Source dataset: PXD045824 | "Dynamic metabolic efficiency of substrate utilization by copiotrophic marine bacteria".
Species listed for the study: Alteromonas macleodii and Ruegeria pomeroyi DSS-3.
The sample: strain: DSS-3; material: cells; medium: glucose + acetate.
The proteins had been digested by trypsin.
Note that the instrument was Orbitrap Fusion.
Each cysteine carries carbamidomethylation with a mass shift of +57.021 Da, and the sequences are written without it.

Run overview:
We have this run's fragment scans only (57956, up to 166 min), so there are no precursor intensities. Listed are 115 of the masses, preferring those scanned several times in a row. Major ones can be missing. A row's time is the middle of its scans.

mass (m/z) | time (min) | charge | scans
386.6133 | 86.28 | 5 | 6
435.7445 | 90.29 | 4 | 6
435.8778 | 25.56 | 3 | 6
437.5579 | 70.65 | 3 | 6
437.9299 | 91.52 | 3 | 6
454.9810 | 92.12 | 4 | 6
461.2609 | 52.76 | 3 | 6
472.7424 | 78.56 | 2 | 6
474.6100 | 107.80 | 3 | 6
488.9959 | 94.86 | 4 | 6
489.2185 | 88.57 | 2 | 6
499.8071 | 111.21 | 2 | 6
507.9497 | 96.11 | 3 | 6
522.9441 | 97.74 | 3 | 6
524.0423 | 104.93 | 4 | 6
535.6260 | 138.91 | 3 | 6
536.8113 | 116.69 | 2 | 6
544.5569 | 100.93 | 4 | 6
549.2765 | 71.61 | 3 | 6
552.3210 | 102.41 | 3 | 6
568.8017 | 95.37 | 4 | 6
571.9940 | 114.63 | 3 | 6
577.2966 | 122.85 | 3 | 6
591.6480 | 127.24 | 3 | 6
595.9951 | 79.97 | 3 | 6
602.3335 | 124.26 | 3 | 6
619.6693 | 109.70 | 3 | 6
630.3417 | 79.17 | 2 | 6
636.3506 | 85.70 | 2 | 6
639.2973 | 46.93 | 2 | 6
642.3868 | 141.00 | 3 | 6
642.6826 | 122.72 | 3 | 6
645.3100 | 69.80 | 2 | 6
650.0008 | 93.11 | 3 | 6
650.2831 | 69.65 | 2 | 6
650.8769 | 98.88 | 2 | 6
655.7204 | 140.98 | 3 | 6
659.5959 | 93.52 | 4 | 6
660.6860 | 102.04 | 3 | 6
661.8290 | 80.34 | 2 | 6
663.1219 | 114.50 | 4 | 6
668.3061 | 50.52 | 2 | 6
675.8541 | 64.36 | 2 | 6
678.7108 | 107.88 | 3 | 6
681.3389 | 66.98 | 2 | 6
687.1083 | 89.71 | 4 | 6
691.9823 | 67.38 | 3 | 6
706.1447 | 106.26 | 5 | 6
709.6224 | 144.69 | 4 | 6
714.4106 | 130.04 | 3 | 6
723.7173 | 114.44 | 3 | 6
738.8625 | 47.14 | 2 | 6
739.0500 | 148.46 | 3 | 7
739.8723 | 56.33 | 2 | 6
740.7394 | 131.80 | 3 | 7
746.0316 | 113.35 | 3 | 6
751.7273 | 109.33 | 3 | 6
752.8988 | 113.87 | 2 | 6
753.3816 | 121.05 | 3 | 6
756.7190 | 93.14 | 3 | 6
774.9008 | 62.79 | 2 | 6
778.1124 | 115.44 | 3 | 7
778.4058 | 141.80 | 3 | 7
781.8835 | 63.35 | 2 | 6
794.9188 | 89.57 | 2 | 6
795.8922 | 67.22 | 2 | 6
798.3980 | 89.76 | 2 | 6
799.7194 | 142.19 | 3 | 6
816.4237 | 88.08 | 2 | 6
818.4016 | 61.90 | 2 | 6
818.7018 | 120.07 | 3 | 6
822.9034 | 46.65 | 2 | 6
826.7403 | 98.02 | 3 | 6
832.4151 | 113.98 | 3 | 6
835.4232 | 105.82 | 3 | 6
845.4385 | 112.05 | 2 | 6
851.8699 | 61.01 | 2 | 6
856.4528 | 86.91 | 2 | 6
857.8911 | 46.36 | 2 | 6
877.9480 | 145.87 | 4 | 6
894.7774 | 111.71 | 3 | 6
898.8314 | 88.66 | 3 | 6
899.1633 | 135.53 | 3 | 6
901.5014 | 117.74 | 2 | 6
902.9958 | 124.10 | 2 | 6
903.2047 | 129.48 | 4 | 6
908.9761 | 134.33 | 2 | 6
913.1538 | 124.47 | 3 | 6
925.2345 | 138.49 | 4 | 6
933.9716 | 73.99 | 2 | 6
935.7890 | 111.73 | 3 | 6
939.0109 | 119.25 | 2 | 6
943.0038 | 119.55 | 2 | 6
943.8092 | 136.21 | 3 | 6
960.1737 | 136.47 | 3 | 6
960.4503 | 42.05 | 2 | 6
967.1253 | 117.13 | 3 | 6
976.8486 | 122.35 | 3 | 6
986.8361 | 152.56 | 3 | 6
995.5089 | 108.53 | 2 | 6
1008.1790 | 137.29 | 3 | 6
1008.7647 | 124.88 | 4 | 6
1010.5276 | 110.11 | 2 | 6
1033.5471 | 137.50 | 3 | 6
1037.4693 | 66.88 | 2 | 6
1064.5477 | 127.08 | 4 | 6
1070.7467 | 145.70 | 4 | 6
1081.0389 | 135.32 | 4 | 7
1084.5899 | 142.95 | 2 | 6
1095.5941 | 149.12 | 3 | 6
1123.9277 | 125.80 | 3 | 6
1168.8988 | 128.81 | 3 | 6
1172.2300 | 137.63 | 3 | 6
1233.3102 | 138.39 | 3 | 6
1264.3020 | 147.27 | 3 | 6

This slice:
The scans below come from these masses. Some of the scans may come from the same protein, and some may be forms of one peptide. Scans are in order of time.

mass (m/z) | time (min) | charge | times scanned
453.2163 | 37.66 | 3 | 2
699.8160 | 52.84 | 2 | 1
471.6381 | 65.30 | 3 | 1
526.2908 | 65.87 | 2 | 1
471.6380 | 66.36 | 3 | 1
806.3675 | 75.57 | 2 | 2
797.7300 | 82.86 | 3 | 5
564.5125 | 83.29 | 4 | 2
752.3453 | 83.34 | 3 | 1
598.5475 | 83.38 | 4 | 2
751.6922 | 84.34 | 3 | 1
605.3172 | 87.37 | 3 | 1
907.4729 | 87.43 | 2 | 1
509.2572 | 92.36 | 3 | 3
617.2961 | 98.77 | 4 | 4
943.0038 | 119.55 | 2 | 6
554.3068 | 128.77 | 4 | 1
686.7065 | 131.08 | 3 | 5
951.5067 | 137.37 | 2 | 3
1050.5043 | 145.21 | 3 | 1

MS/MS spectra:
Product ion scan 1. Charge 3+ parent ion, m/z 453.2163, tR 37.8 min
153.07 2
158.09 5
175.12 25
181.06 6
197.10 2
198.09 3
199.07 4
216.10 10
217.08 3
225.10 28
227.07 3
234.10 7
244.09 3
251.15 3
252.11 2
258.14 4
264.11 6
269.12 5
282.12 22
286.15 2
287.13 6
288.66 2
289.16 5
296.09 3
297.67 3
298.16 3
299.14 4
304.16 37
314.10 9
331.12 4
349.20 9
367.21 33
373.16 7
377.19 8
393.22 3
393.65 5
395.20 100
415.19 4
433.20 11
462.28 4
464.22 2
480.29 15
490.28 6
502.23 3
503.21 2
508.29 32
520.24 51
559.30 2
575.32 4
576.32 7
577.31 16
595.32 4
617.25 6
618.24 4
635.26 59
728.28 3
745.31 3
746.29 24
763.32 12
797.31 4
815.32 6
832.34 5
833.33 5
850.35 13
ID: HSGLISQDSEER
How sure: 0.99
From: 2-oxoglutarate dehydrogenase E1 component (sucA, Q5LXC7)
Annotated peaks: 395.20: b4, 635.26: y5, 520.24: y4, 304.16: y2, 367.21: a4, 508.29: b5, 225.10: b2, 175.12: y1, 746.29: y6-NH3, 282.12: b3, 577.31: b6-H2O, 480.29: a5, 850.35: y7, 763.32: y6, 433.20: y3, 216.10: int(SQ), 377.19: b4-H2O, 373.16: y6-H2O(2+), 287.13: y2-NH3, 490.28: b5-H2O, 617.25: y5-H2O, 264.11: b3-H2O, 158.09: y1-NH3, 832.34: y7-H2O, 289.16: b6-H2O(2+), 833.33: y7-NH3, 258.14: int(SGL), 199.07: int(SE-H2O), 618.24: y5-NH3, 415.19: y3-H2O, 595.32: b6, 217.08: int(SE), 198.09: int(SQ-H2O), 502.23: y4-H2O, 298.16: b6(2+), 745.31: y6-H2O, 244.09: int(QD), 503.21: y4-NH3, 252.11: y4-NH3(2+), 197.10: a2, 286.15: y2-H2O

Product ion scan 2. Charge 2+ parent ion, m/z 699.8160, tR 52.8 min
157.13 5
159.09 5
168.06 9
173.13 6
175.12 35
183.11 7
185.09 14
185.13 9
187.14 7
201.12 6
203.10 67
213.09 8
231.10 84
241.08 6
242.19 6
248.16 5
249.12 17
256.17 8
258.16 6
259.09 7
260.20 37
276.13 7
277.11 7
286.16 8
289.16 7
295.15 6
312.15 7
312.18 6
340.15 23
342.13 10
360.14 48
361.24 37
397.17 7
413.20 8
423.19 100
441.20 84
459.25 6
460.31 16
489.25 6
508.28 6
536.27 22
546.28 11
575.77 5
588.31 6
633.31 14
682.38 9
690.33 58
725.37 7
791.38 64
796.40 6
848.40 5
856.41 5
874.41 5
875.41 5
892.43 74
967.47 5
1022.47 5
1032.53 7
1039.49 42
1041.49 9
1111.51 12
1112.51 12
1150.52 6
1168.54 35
ID: TEEFTTGSSFHR
How sure: 0.99
From: 2-oxoglutarate dehydrogenase E1 component (sucA, Q5LXC7)
Annotated peaks: 231.10: b2, 892.43: y8, 203.10: a2, 791.38: y7, 690.33: y6, 360.14: b3, 1039.49: y9, 1168.54: y10, 175.12: y1, 249.12: int(FT), 633.31: y5, 546.28: y4, 342.13: b3-H2O, 213.09: b2-H2O, 259.09: int(EE), 1150.52: y10-H2O, 459.25: y3, 295.15: y2-NH3, 241.08: int(EE-H2O), 312.18: y2, 874.41: y8-H2O, 875.41: y8-NH3, 1022.47: y9-NH3, 575.77: y10-H2O(2+)

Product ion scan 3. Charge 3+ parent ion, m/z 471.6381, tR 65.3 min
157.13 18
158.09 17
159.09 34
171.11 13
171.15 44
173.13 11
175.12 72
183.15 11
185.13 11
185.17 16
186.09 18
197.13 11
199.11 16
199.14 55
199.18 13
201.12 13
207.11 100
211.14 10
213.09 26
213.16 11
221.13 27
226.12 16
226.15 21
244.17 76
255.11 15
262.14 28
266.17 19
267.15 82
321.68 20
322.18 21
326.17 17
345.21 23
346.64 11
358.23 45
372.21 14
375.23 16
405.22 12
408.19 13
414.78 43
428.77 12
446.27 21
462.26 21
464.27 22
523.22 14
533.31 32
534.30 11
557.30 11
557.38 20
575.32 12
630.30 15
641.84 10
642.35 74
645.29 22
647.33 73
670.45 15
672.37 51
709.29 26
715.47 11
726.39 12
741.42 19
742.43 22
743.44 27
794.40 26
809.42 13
ID: TFRKPLILVTPK
How sure: 0.90
From: 2-oxoglutarate dehydrogenase E1 component (sucA, Q5LXC7)
Annotated peaks: 244.17: y2, 221.13: a2, 743.44: b6, 345.21: y3, 226.15: y2-H2O, 670.45: y6, 405.22: b3, 428.77: b7(2+)
Looks chimeric with: FFNASLDK/2 at m/z 471.24, with 262.14: y2, 375.23: y3, 462.26: y4, 647.33: y6, 794.40: y7

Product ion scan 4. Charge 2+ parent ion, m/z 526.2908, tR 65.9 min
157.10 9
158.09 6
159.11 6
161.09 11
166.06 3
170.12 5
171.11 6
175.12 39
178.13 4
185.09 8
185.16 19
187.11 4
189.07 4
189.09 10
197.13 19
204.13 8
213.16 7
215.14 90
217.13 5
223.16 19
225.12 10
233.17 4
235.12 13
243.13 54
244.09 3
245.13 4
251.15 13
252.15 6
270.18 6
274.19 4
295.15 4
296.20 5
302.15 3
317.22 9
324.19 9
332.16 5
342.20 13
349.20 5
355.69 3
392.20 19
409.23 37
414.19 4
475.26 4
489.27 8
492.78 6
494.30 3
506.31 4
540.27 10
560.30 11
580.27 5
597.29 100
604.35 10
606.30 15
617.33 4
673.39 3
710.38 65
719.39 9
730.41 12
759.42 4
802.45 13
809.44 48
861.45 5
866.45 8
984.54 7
ID: EIVIGMPHR
How sure: 0.99
From: 2-oxoglutarate dehydrogenase E1 component (sucA, Q5LXC7)
Annotated peaks: 597.29: y5, 215.14: a2, 710.38: y6, 243.13: b2, 809.44: y7, 175.12: y1, 409.23: y3, 392.20: y3-NH3, 185.16: int(IV-CO), 342.20: b3, 235.12: int(PH), 540.27: y4, 225.12: b2-H2O, 324.19: b3-H2O, 213.16: int(IV), 171.11: int(IG), 158.09: y1-NH3, 270.18: int(VIG), 580.27: y5-NH3, 295.15: y2-NH3, 189.07: int(GM), 494.30: b5-H2O, 355.69: y6(2+), 302.15: int(IGM)
Looks chimeric with: TSMGLAGDLGK/2 at m/z 525.27, with 189.09: b2, 204.13: y2, 317.22: y3, 489.27: y5, 560.30: y6, 673.39: y7, 730.41: y8, 861.45: y9

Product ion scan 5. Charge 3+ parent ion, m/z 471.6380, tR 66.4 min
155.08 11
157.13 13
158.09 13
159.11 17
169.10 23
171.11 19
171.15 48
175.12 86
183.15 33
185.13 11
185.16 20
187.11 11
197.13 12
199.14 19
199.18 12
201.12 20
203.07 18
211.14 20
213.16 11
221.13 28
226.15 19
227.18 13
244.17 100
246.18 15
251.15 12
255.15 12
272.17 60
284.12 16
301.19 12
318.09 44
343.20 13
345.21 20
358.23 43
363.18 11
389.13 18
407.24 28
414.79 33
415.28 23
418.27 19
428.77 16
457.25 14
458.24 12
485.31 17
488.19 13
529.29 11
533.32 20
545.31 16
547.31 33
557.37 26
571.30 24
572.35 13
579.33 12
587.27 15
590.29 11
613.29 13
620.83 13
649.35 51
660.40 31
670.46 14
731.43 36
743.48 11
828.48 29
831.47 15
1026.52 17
Same precursor as scan 3. Recurring here: that scan's b7(2+), y2, y3 and y6.
ID: TFRKPLILVTPK
How sure: 0.99
From: 2-oxoglutarate dehydrogenase E1 component (sucA, Q5LXC7)
Annotated peaks: 244.17: y2, 221.13: a2, 557.37: y5, 345.21: y3, 533.32: b4, 226.15: y2-H2O, 485.31: b8(2+), 428.77: b7(2+), 670.46: y6

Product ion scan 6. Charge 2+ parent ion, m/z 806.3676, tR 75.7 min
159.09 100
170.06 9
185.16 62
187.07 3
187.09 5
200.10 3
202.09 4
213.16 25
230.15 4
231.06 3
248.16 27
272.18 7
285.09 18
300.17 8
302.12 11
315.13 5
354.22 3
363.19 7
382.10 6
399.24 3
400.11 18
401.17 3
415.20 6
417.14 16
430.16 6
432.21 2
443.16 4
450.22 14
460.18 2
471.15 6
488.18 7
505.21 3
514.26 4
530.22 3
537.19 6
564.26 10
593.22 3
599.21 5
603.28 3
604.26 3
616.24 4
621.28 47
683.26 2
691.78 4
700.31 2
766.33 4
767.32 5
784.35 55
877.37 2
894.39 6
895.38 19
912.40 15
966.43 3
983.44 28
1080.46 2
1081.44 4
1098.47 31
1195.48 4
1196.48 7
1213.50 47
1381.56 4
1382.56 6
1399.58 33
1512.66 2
ID: VLWDDAQYGNSDTK
How sure: 0.99
From: 2-oxoglutarate dehydrogenase E1 component (sucA, Q5LXC7)
Annotated peaks: 159.09: W immonium, 185.16: a2, 784.35: y7, 621.28: y6, 1213.50: y11, 1399.58: y12, 1098.47: y10, 983.44: y9, 248.16: y2, 213.16: b2, 895.38: y8-NH3, 417.14: int(WDD), 912.40: y8, 450.22: y4, 564.26: y5, 300.17: int(LW), 1196.48: y11-NH3, 488.18: int(WDDA), 363.19: y3, 272.18: int(LW-CO), 1382.56: y12-NH3, 415.20: int(LWD), 894.39: y8-H2O, 430.16: int(DDAQ), 315.13: int(DAQ), 767.32: y7-NH3, 766.33: y7-H2O, 1081.44: y10-NH3, 230.15: y2-H2O, 514.26: b4, 1195.48: y11-H2O, 691.78: y12-NH3(2+), 1381.56: y12-H2O, 200.10: int(AQ), 603.28: y6-H2O, 530.22: int(LWDD), 399.24: b3, 187.07: int(DA), 231.06: int(DD), 604.26: y6-NH3, 1512.66: y13, 432.21: y4-H2O, 1080.46: y10-H2O

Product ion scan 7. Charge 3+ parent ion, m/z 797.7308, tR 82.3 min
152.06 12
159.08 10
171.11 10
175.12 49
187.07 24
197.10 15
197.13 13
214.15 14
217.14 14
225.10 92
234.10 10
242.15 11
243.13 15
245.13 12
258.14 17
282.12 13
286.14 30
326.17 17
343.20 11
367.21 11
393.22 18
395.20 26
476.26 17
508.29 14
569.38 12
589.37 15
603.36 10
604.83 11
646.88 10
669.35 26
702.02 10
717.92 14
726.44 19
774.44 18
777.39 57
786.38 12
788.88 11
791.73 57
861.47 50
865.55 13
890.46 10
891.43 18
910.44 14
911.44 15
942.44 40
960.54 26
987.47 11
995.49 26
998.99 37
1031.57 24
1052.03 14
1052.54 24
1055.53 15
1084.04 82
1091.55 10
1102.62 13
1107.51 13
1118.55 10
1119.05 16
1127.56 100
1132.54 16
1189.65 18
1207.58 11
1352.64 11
Relative to scan 1, the neutral mass is about 1033.54 Da heavier. Shared peaks include scan 1's b2, b3, b4, b5 and y1.
ID: HSGLISQDSEERYYPLNNIR
How sure: 0.99
From: 2-oxoglutarate dehydrogenase E1 component (sucA, Q5LXC7)
Annotated peaks: 1127.56: y19(2+), 225.10: b2, 1084.04: y18(2+), 791.73: parent-H2O(3+), 777.39: y12(2+), 175.12: y1, 942.44: y15(2+), 998.99: y16(2+), 669.35: y10(2+), 395.20: b4, 258.14: int(SGL), 1119.05: y19-NH3(2+), 197.10: a2, 1055.53: y17(2+), 508.29: b5, 282.12: b3, 367.21: a4, 604.83: y9(2+), 1118.55: y19-H2O(2+), 171.11: int(GL)

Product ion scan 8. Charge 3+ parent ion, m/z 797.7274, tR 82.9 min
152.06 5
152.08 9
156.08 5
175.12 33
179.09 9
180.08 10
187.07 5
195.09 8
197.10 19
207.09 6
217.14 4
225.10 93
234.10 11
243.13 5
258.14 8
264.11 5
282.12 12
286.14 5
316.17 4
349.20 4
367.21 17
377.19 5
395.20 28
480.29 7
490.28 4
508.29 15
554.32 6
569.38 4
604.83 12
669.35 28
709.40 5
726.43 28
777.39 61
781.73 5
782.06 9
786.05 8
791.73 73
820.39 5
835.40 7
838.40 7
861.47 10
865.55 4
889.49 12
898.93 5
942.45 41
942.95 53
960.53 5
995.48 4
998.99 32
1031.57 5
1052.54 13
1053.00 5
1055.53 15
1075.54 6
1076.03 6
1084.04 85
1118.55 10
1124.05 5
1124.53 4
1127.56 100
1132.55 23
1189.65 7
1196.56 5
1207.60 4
The same precursor as scan 7. Shared peaks include scan 7's y9(2+), y10(2+), y12(2+), y15(2+), y16(2+), y17(2+), y18(2+) and y19(2+).
ID: HSGLISQDSEERYYPLNNIR
How sure: 0.99
From: 2-oxoglutarate dehydrogenase E1 component (sucA, Q5LXC7)
Annotated peaks: 1127.56: y19(2+), 225.10: b2, 1084.04: y18(2+), 791.73: parent-H2O(3+), 777.39: y12(2+), 942.95: y15(2+) isotope, 942.45: y15(2+), 175.12: y1, 998.99: y16(2+), 726.43: y6, 669.35: y10(2+), 395.20: b4, 197.10: a2, 367.21: a4, 1055.53: y17(2+), 508.29: b5, 1052.54: y8, 604.83: y9(2+), 282.12: b3, 889.49: y7, 1118.55: y19-H2O(2+), 258.14: int(SGL), 838.40: b8, 480.29: a5, 207.09: b2-H2O, 264.11: b3-H2O, 820.39: b8-H2O, 898.93: y14(2+), 709.40: y6-NH3, 377.19: b4-H2O, 490.28: b5-H2O

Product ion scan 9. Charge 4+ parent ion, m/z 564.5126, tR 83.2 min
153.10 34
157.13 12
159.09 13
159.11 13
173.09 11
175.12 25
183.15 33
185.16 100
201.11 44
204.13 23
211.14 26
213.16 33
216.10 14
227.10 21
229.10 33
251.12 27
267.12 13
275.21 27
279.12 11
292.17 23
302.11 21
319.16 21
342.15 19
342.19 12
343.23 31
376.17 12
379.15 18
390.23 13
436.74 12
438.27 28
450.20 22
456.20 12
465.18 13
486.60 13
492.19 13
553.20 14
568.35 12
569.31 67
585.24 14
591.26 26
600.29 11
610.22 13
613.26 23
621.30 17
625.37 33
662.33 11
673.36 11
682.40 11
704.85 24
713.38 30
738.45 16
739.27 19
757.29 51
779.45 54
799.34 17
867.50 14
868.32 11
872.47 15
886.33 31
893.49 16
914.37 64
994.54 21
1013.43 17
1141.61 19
ID: FGHNEGDEPMFTNPIMYKK
How sure: 0.99
From: 2-oxoglutarate dehydrogenase E1 component (sucA, Q5LXC7)
Annotated peaks: 569.31: y4, 779.45: y6, 757.29: b7, 886.33: b8, 438.27: y3, 275.21: y2, 591.26: int(PMFTN), 994.54: y8, 342.15: b3, 739.27: b7-H2O, 1141.61: y9, 379.15: b7(2+), 893.49: y7, 585.24: b5, 492.19: b9(2+), 390.23: y6(2+), 342.19: int(PIM), 456.20: b4, 376.17: int(PMF), 868.32: b8-H2O, 682.40: y5
Looks chimeric with: IVDWYMDGK/2 at m/z 563.77, with 204.13: y2, 213.16: b2, 319.16: y3, 450.20: y4, 613.26: y5, 799.34: y6, 914.37: y7

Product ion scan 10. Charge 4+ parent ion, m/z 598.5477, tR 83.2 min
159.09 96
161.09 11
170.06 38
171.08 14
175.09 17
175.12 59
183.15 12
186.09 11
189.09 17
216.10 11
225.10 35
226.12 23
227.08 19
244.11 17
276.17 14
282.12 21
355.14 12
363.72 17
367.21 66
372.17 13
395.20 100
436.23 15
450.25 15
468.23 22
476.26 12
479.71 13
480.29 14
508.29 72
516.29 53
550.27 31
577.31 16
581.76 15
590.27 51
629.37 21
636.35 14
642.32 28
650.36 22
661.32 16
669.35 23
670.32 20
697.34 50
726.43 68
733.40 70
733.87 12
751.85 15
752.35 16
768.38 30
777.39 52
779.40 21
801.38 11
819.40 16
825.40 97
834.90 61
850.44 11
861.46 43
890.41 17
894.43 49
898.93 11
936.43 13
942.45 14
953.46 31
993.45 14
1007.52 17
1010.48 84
Same neutral mass as scan 8, in a different charge state and at about the same time. Recurring here: that scan's b4, b5, y1, y6, y10(2+), y12(2+), y14(2+) and y15(2+).
ID: HSGLISQDSEERYYPLNNIR
How sure: 0.99
From: 2-oxoglutarate dehydrogenase E1 component (sucA, Q5LXC7)
Annotated peaks: 395.20: b4, 508.29: b5, 726.43: y6, 834.90: y13(2+), 175.12: y1, 516.29: y4, 777.39: y12(2+), 225.10: b2, 768.38: y12-H2O(2+), 669.35: y10(2+), 629.37: y5, 282.12: b3, 670.32: b12(2+), 363.72: y6(2+), 890.41: y14-NH3(2+), 577.31: b6-H2O, 752.35: b13(2+) isotope, 751.85: b13(2+), 480.29: a5, 942.45: y15(2+), 733.87: y11(2+), 898.93: y14(2+)
Looks chimeric with: WGQGAFNNFR/2 at m/z 598.78, with 244.11: b2, 372.17: b3, 436.23: y3, 550.27: y4, 697.34: y5, 825.40: y7, 953.46: y8, 1010.48: y9

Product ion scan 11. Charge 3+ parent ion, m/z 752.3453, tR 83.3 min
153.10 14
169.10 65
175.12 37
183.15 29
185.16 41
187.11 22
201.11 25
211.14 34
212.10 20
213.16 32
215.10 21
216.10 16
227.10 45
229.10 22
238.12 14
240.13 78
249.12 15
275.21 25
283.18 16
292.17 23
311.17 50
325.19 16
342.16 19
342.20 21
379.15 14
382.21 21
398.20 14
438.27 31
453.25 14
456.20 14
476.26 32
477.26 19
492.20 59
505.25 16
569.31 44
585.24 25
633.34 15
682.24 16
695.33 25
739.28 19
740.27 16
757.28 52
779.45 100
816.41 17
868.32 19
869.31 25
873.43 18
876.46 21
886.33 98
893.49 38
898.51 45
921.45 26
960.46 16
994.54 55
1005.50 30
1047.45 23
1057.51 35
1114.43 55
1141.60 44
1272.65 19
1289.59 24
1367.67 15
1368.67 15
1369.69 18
Same neutral mass as scan 9, in a different charge state and at about the same time. Shared peaks include scan 9's b9(2+), y2, y3, y4, y6, y7, y8 and y9.
ID: FGHNEGDEPMFTNPIMYKK
How sure: 0.99
From: 2-oxoglutarate dehydrogenase E1 component (sucA, Q5LXC7)
Annotated peaks: 779.45: y6, 886.33: b8, 492.20: b9(2+), 994.54: y8, 1114.43: b10, 227.10: int(EP), 1141.60: y9, 569.31: y4, 893.49: y7, 211.14: int(PI), 438.27: y3, 183.15: int(PI-CO), 201.11: int(PM-CO), 585.24: b5, 869.31: b8-NH3, 275.21: y2, 292.17: int(YK), 229.10: int(PM), 876.46: y7-NH3, 212.10: int(NP), 342.16: b3, 868.32: b8-H2O, 1272.65: y10, 739.28: b7-H2O, 1369.69: y11, 325.19: int(NPI), 216.10: int(TN), 505.25: int(PIMY), 740.27: b7-NH3, 249.12: int(FT), 633.34: int(PIMYK), 456.20: b4, 379.15: b7(2+)

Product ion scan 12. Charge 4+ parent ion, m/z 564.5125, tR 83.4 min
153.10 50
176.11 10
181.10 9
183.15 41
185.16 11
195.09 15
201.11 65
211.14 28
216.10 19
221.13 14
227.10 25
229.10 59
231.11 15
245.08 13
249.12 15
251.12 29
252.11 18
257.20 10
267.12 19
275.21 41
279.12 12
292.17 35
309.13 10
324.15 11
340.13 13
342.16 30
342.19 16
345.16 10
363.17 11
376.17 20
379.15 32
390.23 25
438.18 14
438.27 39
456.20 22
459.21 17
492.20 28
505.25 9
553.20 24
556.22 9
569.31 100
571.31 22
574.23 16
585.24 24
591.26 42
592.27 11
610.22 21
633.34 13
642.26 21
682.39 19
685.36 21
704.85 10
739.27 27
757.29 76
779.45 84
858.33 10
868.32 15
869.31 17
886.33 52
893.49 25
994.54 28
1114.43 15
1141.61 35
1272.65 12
Same precursor as scan 9 and at about the same time. Recurring here: scan 9's y3, y4, y5, y6, y6(2+), y7, y8 and y9.
ID: FGHNEGDEPMFTNPIMYKK
How sure: 0.99
From: 2-oxoglutarate dehydrogenase E1 component (sucA, Q5LXC7)
Annotated peaks: 569.31: y4, 779.45: y6, 757.29: b7, 201.11: int(PM-CO), 229.10: int(PM), 886.33: b8, 591.26: int(PMFTN), 275.21: y2, 183.15: int(PI-CO), 438.27: y3, 1141.61: y9, 292.17: int(YK), 379.15: b7(2+), 342.16: b3, 251.12: int(MF-CO), 994.54: y8, 211.14: int(PI), 492.20: b9(2+), 739.27: b7-H2O, 227.10: int(EP), 390.23: y6(2+), 893.49: y7, 585.24: b5, 571.31: y9(2+), 456.20: b4, 642.26: b6, 685.36: y11(2+), 376.17: int(PMF), 216.10: int(TN), 682.39: y5, 252.11: int(HN), 869.31: b8-NH3, 342.19: int(PIM), 231.11: int(FT-H2O), 195.09: int(GH), 868.32: b8-H2O, 1114.43: b10, 249.12: int(FT), 221.13: int(FT-CO), 245.08: int(DE), 633.34: int(PIMYK), 1272.65: y10, 279.12: int(MF), 363.17: int(FTN), 324.15: b3-H2O, 309.13: int(GHN), 858.33: a8, 257.20: y2-H2O, 345.16: int(FTN-H2O), 505.25: int(PIMY)

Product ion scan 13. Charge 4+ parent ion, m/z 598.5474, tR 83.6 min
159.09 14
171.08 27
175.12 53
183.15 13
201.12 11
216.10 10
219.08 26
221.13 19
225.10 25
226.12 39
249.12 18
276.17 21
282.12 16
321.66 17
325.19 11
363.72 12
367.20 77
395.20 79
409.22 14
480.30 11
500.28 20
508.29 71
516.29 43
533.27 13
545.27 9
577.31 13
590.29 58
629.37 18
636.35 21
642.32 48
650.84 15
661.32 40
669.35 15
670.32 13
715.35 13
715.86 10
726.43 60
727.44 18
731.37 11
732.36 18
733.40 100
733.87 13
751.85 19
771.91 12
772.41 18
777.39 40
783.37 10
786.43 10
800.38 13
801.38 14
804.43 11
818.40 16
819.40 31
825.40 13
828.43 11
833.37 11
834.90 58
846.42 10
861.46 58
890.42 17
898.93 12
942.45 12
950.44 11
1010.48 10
The same neutral mass as scan 8, at another charge. The peaks in common include that scan's b4, b5, y1, y6, y10(2+), y12(2+), y14(2+) and y15(2+).
ID: HSGLISQDSEERYYPLNNIR
How sure: 0.99
From: 2-oxoglutarate dehydrogenase E1 component (sucA, Q5LXC7)
Annotated peaks: 395.20: b4, 508.29: b5, 726.43: y6, 834.90: y13(2+), 175.12: y1, 516.29: y4, 777.39: y12(2+), 225.10: b2, 751.85: b13(2+), 629.37: y5, 890.42: y14-NH3(2+), 282.12: b3, 669.35: y10(2+), 670.32: b12(2+), 577.31: b6-H2O, 733.87: y11(2+), 363.72: y6(2+), 898.93: y14(2+), 942.45: y15(2+), 325.19: int(PLN), 833.37: b14(2+)

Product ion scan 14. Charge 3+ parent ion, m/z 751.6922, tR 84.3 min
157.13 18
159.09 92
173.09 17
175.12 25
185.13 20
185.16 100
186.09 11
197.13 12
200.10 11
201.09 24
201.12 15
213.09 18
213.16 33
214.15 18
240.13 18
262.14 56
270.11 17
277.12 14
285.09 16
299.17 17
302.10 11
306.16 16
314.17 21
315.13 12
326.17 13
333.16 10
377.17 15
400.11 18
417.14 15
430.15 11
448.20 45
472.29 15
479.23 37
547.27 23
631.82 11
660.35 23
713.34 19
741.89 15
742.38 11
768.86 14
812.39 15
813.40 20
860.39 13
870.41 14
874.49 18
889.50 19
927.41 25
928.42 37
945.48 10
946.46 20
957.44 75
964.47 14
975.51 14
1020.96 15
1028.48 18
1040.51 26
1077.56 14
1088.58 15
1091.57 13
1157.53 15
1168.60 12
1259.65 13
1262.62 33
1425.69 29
Against scan 6, the neutral mass is about 641.33 Da heavier. The peaks in common include that scan's b2. Shifted by that mass: scan 6's y2 to 889.50 (y8 here), y6 to 1262.62 (y12 here), y7 to 1425.69 (y13 here).
ID: VLWDDAQYGNSDTKLVADDK
How sure: 0.99
From: 2-oxoglutarate dehydrogenase E1 component (sucA, Q5LXC7)
Annotated peaks: 185.16: a2, 159.09: W immonium, 262.14: y2, 448.20: y4, 213.16: b2, 1262.62: y12, 1425.69: y13, 547.27: y5, 660.35: y6, 713.34: y13(2+), 889.50: y8, 377.17: y3, 417.14: int(WDD), 1020.96: y18(2+), 768.86: y14-NH3(2+), 870.41: y16(2+), 315.13: int(DAQ), 631.82: y12(2+), 430.15: int(DDAQ)

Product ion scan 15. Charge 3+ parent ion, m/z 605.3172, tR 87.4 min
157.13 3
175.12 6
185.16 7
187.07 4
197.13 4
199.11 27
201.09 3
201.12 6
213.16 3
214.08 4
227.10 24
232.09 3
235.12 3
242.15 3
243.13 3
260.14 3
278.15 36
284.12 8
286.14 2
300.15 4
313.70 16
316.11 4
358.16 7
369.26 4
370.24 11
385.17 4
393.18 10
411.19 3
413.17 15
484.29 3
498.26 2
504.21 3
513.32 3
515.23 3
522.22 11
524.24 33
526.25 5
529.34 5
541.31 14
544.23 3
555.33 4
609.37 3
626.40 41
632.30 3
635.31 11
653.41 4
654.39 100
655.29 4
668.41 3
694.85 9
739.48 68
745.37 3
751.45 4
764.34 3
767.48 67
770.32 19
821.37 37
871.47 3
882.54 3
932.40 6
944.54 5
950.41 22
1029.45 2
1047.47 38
ID: LVRDGLIPEGEIEDMK
How sure: 0.99
From: 2-oxoglutarate dehydrogenase E1 component (sucA, Q5LXC7)
Annotated peaks: 654.39: b6, 739.48: a7, 767.48: b7, 626.40: a6, 1047.47: y9, 821.37: y7, 278.15: y2, 524.24: y9(2+), 199.11: int(PE-CO), 227.10: int(PE), 950.41: y8, 413.17: int(PEGE), 541.31: b5, 522.22: y4, 635.31: y5, 393.18: y3, 284.12: int(PEG), 358.16: int(IED), 185.16: a2, 932.40: y8-H2O, 526.25: int(PEGEI), 655.29: int(PEGEIE), 300.15: int(GEI), 369.26: b3, 187.07: int(EG), 316.11: int(EGE), 764.34: y6, 515.23: y9-H2O(2+), 504.21: y4-H2O, 513.32: a5, 243.13: int(EI), 213.16: b2, 260.14: y2-H2O, 411.19: y7(2+), 484.29: b4, 286.14: int(DGL), 1029.45: y9-H2O

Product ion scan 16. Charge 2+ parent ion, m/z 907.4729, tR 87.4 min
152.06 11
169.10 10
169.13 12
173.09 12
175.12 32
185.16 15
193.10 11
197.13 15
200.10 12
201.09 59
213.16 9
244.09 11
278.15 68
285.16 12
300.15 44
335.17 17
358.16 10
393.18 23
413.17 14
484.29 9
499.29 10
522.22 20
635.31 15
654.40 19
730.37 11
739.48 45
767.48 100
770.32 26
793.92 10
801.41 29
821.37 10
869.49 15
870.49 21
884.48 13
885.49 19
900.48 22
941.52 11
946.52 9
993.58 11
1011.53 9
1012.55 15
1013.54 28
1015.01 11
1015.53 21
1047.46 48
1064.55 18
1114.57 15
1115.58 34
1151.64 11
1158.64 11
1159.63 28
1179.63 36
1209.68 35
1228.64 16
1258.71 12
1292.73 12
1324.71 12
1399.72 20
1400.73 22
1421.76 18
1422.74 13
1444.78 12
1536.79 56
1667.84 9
Same neutral mass as scan 15, at another charge and at about the same time. Shared peaks include scan 15's b6, b7, y2, y3, y4, y5, y7 and y9.
ID: LVRDGLIPEGEIEDMK
How sure: 0.99
From: 2-oxoglutarate dehydrogenase E1 component (sucA, Q5LXC7)
Annotated peaks: 767.48: b7, 278.15: y2, 1536.79: b14, 1047.46: y9, 739.48: a7, 300.15: int(GEI), 1179.63: b11, 393.18: y3, 522.22: y4, 654.40: b6, 1421.76: b13, 635.31: y5, 185.16: a2, 413.17: int(PEGE), 1292.73: b12, 993.58: b9, 1151.64: a11, 821.37: y7, 358.16: int(IED), 484.29: b4, 1667.84: b15, 213.16: b2

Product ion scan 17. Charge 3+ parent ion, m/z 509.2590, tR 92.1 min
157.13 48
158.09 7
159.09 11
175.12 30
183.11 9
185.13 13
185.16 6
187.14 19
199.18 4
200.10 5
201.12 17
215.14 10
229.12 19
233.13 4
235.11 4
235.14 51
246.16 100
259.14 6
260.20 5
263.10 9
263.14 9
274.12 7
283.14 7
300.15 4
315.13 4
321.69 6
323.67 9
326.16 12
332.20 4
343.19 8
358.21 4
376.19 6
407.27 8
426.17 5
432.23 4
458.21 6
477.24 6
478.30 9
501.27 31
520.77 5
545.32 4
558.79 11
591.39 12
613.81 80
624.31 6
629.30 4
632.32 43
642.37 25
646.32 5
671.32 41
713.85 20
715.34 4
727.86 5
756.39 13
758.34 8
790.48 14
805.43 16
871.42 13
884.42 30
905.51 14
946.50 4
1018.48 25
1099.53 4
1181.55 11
ID: VYFDLLEERDAR
How sure: 0.99
From: 2-oxoglutarate dehydrogenase E1 component (sucA, Q5LXC7)
Annotated peaks: 246.16: y2, 235.14: a2, 632.32: y10(2+), 501.27: y8(2+), 175.12: y1, 713.85: y11(2+), 871.42: y7-NH3, 558.79: y9(2+), 263.14: b2, 323.67: y5(2+), 758.34: y6-NH3, 158.09: y1-NH3, 259.14: y4(2+), 376.19: int(FDL), 426.17: int(YFD), 646.32: y5, 629.30: y5-NH3, 1099.53: y9-NH3
Looks chimeric with: ALDWRPYFSNTR/3 at m/z 509.26, with 185.13: b2, 300.15: b3, 477.24: y4, 624.31: y5, 884.42: y7

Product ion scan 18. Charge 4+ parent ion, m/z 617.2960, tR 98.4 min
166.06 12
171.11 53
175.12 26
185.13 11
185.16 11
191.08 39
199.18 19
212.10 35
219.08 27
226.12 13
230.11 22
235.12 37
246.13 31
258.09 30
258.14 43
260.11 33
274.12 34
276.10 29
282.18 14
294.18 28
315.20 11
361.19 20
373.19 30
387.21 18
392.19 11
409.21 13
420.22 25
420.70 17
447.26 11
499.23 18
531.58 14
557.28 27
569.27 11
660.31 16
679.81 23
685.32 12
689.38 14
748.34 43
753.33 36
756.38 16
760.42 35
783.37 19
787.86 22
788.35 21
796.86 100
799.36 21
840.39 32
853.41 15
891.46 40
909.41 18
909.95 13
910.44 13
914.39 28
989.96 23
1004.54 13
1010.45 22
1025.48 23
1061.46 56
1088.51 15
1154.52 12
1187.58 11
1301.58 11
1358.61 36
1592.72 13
ID: MSGLVCLLPHGFEGQGPEHSSAR
How sure: 0.99
From: 2-oxoglutarate dehydrogenase E1 component (sucA, Q5LXC7)
Annotated peaks: 796.86: y15(2+), 748.34: y14(2+), 258.14: int(SGL), 191.08: a2, 235.12: int(PH), 1358.61: y13, 274.12: int(CL), 260.11: int(VC), 840.39: y8, 246.13: int(CL-CO), 258.09: b3-H2O, 373.19: int(LVC), 276.10: b3, 219.08: b2, 557.28: y5, 175.12: y1, 420.22: y4, 989.96: y18(2+), 1025.48: y10, 679.81: y13(2+), 787.86: y15-H2O(2+), 788.35: y15-NH3(2+), 783.37: y7, 387.21: int(CLL), 499.23: y14(3+), 420.70: y8(2+), 660.31: y18(3+), 853.41: y16(2+), 531.58: y15(3+), 909.95: y17(2+), 1592.72: y15, 1154.52: y11, 392.19: y7(2+), 1301.58: y12, 569.27: y16(3+)
Looks chimeric with: AVFDNFEDFK/2 at m/z 616.28, with 171.11: b2, 294.18: y2, 409.21: y3, 685.32: y5, 799.36: y6, 914.39: y7, 1061.46: y8

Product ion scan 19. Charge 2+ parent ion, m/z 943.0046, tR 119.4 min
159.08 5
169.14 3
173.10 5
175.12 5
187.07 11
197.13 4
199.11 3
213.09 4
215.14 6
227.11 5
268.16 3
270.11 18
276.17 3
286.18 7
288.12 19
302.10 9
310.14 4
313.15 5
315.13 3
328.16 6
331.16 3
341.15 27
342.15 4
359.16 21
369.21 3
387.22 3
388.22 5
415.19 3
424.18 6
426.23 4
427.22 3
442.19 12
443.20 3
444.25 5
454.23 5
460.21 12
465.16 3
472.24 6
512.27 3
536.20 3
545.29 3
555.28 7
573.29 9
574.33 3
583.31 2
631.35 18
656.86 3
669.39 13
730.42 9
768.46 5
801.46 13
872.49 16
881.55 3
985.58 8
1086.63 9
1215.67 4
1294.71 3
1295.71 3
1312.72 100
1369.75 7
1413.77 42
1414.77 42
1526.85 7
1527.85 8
ID: GETAITPETLAAVGNALTR
How sure: 0.99
From: 2-oxoglutarate dehydrogenase E1 component (sucA, Q5LXC7)
Annotated peaks: 1312.72: y13, 1414.77: y14 isotope, 1413.77: y14, 341.15: b4-H2O, 359.16: b4, 288.12: b3, 631.35: y6, 270.11: b3-H2O, 872.49: y9, 801.46: y8, 1086.63: y11, 730.42: y7, 573.29: b6, 1527.85: y15 isotope, 985.58: y10, 1526.85: y15, 555.28: b6-H2O, 286.18: int(TAI), 472.24: b5, 444.25: a5, 454.23: b5-H2O, 1215.67: y12, 387.22: int(TAIT), 1295.71: y13-H2O isotope, 331.16: a4, 656.86: y13(2+), 1294.71: y13-H2O, 574.33: y5, 545.29: a6, 268.16: int(TAI-H2O), 512.27: int(PETLA), 583.31: int(PETLAA)

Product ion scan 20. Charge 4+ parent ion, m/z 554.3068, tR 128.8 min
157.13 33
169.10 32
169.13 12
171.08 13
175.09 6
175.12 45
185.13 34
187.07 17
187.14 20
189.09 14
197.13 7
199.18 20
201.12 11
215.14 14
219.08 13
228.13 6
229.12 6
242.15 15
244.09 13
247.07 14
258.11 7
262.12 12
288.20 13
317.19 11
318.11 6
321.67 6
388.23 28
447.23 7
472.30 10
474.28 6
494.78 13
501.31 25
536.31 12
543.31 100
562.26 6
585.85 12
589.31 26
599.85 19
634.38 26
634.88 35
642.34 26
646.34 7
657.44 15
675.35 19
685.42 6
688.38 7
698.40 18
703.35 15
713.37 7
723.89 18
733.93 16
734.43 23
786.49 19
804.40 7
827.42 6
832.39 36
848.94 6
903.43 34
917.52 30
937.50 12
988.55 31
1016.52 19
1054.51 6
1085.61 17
ID: RFGLDGGEALIPAMEQIIKR
How sure: 0.99
From: 2-oxoglutarate dehydrogenase E1 component (sucA, Q5LXC7)
Annotated peaks: 543.31: y9(2+), 175.12: y1, 832.39: b8, 903.43: b9, 988.55: y8, 917.52: y7, 589.31: b5, 599.85: y10(2+), 1016.52: b10, 786.49: y6, 1085.61: y9, 703.35: b7, 657.44: y5, 244.09: int(GGE), 494.78: y8(2+), 804.40: a8, 258.11: int(GEA), 646.34: b6, 474.28: b4

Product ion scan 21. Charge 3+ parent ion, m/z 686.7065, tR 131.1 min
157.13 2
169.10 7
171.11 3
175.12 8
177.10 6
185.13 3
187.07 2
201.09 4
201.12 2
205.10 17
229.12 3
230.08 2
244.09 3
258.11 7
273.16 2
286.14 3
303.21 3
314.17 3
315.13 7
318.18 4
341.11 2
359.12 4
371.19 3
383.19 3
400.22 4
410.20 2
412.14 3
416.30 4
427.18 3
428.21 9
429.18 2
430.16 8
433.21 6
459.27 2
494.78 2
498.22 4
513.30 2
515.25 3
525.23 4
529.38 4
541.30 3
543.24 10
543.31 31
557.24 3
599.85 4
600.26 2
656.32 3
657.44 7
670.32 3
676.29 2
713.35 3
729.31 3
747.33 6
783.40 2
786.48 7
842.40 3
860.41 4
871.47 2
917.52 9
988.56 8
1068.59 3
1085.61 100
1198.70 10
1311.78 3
Relative to scan 20, the neutral mass is about 156.10 Da lighter. Shared peaks include scan 20's y5, y6, y7, y8, y8(2+), y9, y9(2+) and y10(2+). Moved by the same mass: scan 20's b4 to 318.18 (b3 here), b5 to 433.21 (b4 here), b8 to 676.29 (b7 here), b9 to 747.33 (b8 here), b10 to 860.41 (b9 here).
ID: FGLDGGEALIPAMEQIIKR
How sure: 0.99
From: 2-oxoglutarate dehydrogenase E1 component (sucA, Q5LXC7)
Annotated peaks: 1085.61: y9, 543.31: y9(2+), 205.10: b2, 1198.70: y10, 917.52: y7, 988.56: y8, 175.12: y1, 657.44: y5, 315.13: int(GGEA), 786.48: y6, 169.10: int(PA), 258.11: int(EQ), 747.33: b8, 177.10: a2, 433.21: b4, 860.41: b9, 599.85: y10(2+), 416.30: y3, 201.09: int(EA), 359.12: int(DGGE), 318.18: b3, 529.38: y4, 286.14: int(GLD), 1068.59: y9-NH3, 244.09: int(GGE), 371.19: int(EQI), 1311.78: y11, 670.32: int(PAMEQI), 303.21: y2, 185.13: int(AL), 729.31: b8-H2O, 229.12: int(LD), 171.11: int(GL), 842.40: b9-H2O, 557.24: int(PAMEQ), 314.17: int(EAL), 187.07: int(GE), 459.27: y7(2+), 494.78: y8(2+), 201.12: int(LD-CO), 230.08: int(DGG), 157.13: int(AL-CO), 676.29: b7, 429.18: int(PAME)

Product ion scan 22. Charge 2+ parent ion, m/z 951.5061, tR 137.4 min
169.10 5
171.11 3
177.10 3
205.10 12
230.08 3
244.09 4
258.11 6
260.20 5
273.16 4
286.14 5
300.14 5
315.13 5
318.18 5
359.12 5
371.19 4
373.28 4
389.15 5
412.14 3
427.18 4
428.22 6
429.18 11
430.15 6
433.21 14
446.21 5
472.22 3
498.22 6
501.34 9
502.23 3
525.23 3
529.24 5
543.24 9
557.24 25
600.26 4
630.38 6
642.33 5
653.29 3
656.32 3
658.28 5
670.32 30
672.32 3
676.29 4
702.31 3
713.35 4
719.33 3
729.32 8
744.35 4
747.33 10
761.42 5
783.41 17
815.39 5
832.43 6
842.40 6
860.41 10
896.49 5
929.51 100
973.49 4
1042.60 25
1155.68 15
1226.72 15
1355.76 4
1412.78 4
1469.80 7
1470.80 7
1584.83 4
Against scan 21, the neutral mass is about 156.10 Da lighter. The peaks in common include that scan's b2, b3, b4, b7, b8 and b9. Moved by the same mass: that scan's y3 to 260.20 (y2 here), y4 to 373.28 (y3 here), y5 to 501.34 (y4 here), y6 to 630.38 (y5 here), y7 to 761.42 (y6 here).
ID: FGLDGGEALIPAMEQIIK
How sure: 0.99
From: 2-oxoglutarate dehydrogenase E1 component (sucA, Q5LXC7)
Annotated peaks: 929.51: y8, 670.32: int(PAMEQI), 557.24: int(PAMEQ), 1042.60: y9, 1155.68: y10, 1226.72: y11, 433.21: b4, 205.10: b2, 429.18: int(PAME), 860.41: b9, 747.33: b8, 501.34: y4, 729.32: b8-H2O, 1470.80: y14 isotope, 1469.80: y14, 842.40: b9-H2O, 258.11: int(EQ), 630.38: y5, 315.13: int(GGEA), 761.42: y6, 286.14: int(GLD), 318.18: b3, 300.14: int(PAM), 389.15: int(MEQ), 529.24: b6-H2O, 359.12: int(DGGE), 169.10: int(PA), 260.20: y2, 658.28: b7-H2O, 1412.78: y13, 973.49: b10, 1355.76: y12, 1584.83: y15, 244.09: int(GGE), 371.19: int(EQI), 676.29: b7, 373.28: y3, 502.23: int(MEQI), 472.22: b5-H2O, 177.10: a2, 230.08: int(DGG), 719.33: a8, 171.11: int(GL)

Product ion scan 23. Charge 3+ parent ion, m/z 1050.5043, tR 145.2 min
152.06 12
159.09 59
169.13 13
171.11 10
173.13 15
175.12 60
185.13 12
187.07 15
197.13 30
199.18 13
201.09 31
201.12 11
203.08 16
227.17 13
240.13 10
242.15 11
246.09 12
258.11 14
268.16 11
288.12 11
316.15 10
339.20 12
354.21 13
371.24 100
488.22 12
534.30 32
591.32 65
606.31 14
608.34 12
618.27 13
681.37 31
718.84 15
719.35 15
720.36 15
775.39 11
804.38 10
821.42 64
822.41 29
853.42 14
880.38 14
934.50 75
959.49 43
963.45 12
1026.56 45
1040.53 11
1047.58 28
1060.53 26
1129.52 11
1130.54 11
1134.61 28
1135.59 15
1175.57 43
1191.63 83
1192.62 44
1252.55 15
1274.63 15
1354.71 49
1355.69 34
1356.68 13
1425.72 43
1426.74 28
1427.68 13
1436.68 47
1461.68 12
ID: AMFDSGTGIDWATGEALAYGSLLTEGYPVR at M+1
How sure: 0.99
From: 2-oxoglutarate dehydrogenase E1 component (sucA, Q5LXC7)
Annotated peaks: 371.24: y3, 1191.63: y11, 934.50: y8, 591.32: y5, 821.42: y7, 175.12: y1, 159.09: W immonium, 1354.71: y12, 1425.72: y13, 534.30: y4, 201.09: int(EA), 197.13: int(PV), 1134.61: y10, 1047.58: y9, 203.08: b2, 720.36: y6, 173.13: int(SL-CO), 187.07: int(GE), 880.38: b9, 258.11: int(GEA), 227.17: int(LL), 354.21: y3-NH3, 169.13: int(PV-CO), 199.18: int(LL-CO), 185.13: int(AL), 288.12: int(TGE), 201.12: int(SL), 171.11: int(GI), 804.38: y7-NH3

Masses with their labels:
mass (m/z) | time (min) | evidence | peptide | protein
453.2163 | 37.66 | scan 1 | HSGLISQDSEER | sucA
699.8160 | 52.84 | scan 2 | TEEFTTGSSFHR | sucA
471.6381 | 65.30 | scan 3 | TFRKPLILVTPK | sucA
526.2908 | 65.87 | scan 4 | EIVIGMPHR | sucA
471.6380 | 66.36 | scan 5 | TFRKPLILVTPK | sucA
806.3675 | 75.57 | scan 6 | VLWDDAQYGNSDTK | sucA
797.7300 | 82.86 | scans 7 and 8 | HSGLISQDSEERYYPLNNIR | sucA
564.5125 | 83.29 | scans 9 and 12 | FGHNEGDEPMFTNPIMYKK | sucA
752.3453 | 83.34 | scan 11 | FGHNEGDEPMFTNPIMYKK | sucA
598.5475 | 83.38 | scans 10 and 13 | HSGLISQDSEERYYPLNNIR | sucA
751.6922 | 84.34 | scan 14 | VLWDDAQYGNSDTKLVADDK | sucA
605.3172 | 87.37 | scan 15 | LVRDGLIPEGEIEDMK | sucA
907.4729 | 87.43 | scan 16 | LVRDGLIPEGEIEDMK | sucA
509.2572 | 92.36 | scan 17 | VYFDLLEERDAR | sucA
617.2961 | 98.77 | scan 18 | MSGLVCLLPHGFEGQGPEHSSAR | sucA
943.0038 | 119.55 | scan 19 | GETAITPETLAAVGNALTR | sucA
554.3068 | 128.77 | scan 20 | RFGLDGGEALIPAMEQIIKR | sucA
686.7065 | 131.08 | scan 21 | FGLDGGEALIPAMEQIIKR | sucA
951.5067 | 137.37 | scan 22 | FGLDGGEALIPAMEQIIK | sucA
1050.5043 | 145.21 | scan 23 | AMFDSGTGIDWATGEALAYGSLLTEGYPVR at M+1 | sucA

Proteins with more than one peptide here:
- Scans 1, 2, 3, 4, 5, 6, 7, 8, 9, 10, 11, 12, 13, 14, 15, 16, 17, 18, 19, 20, 21, 22 and 23: 16 peptides of 2-oxoglutarate dehydrogenase E1 component (sucA, Q5LXC7). These scans cover residues 259-278, 286-294, 493-511, 526-541, 583-601, 621-650, 665-684, 749-771, 806-817, 829-860 and 871-882 of its 985 residues.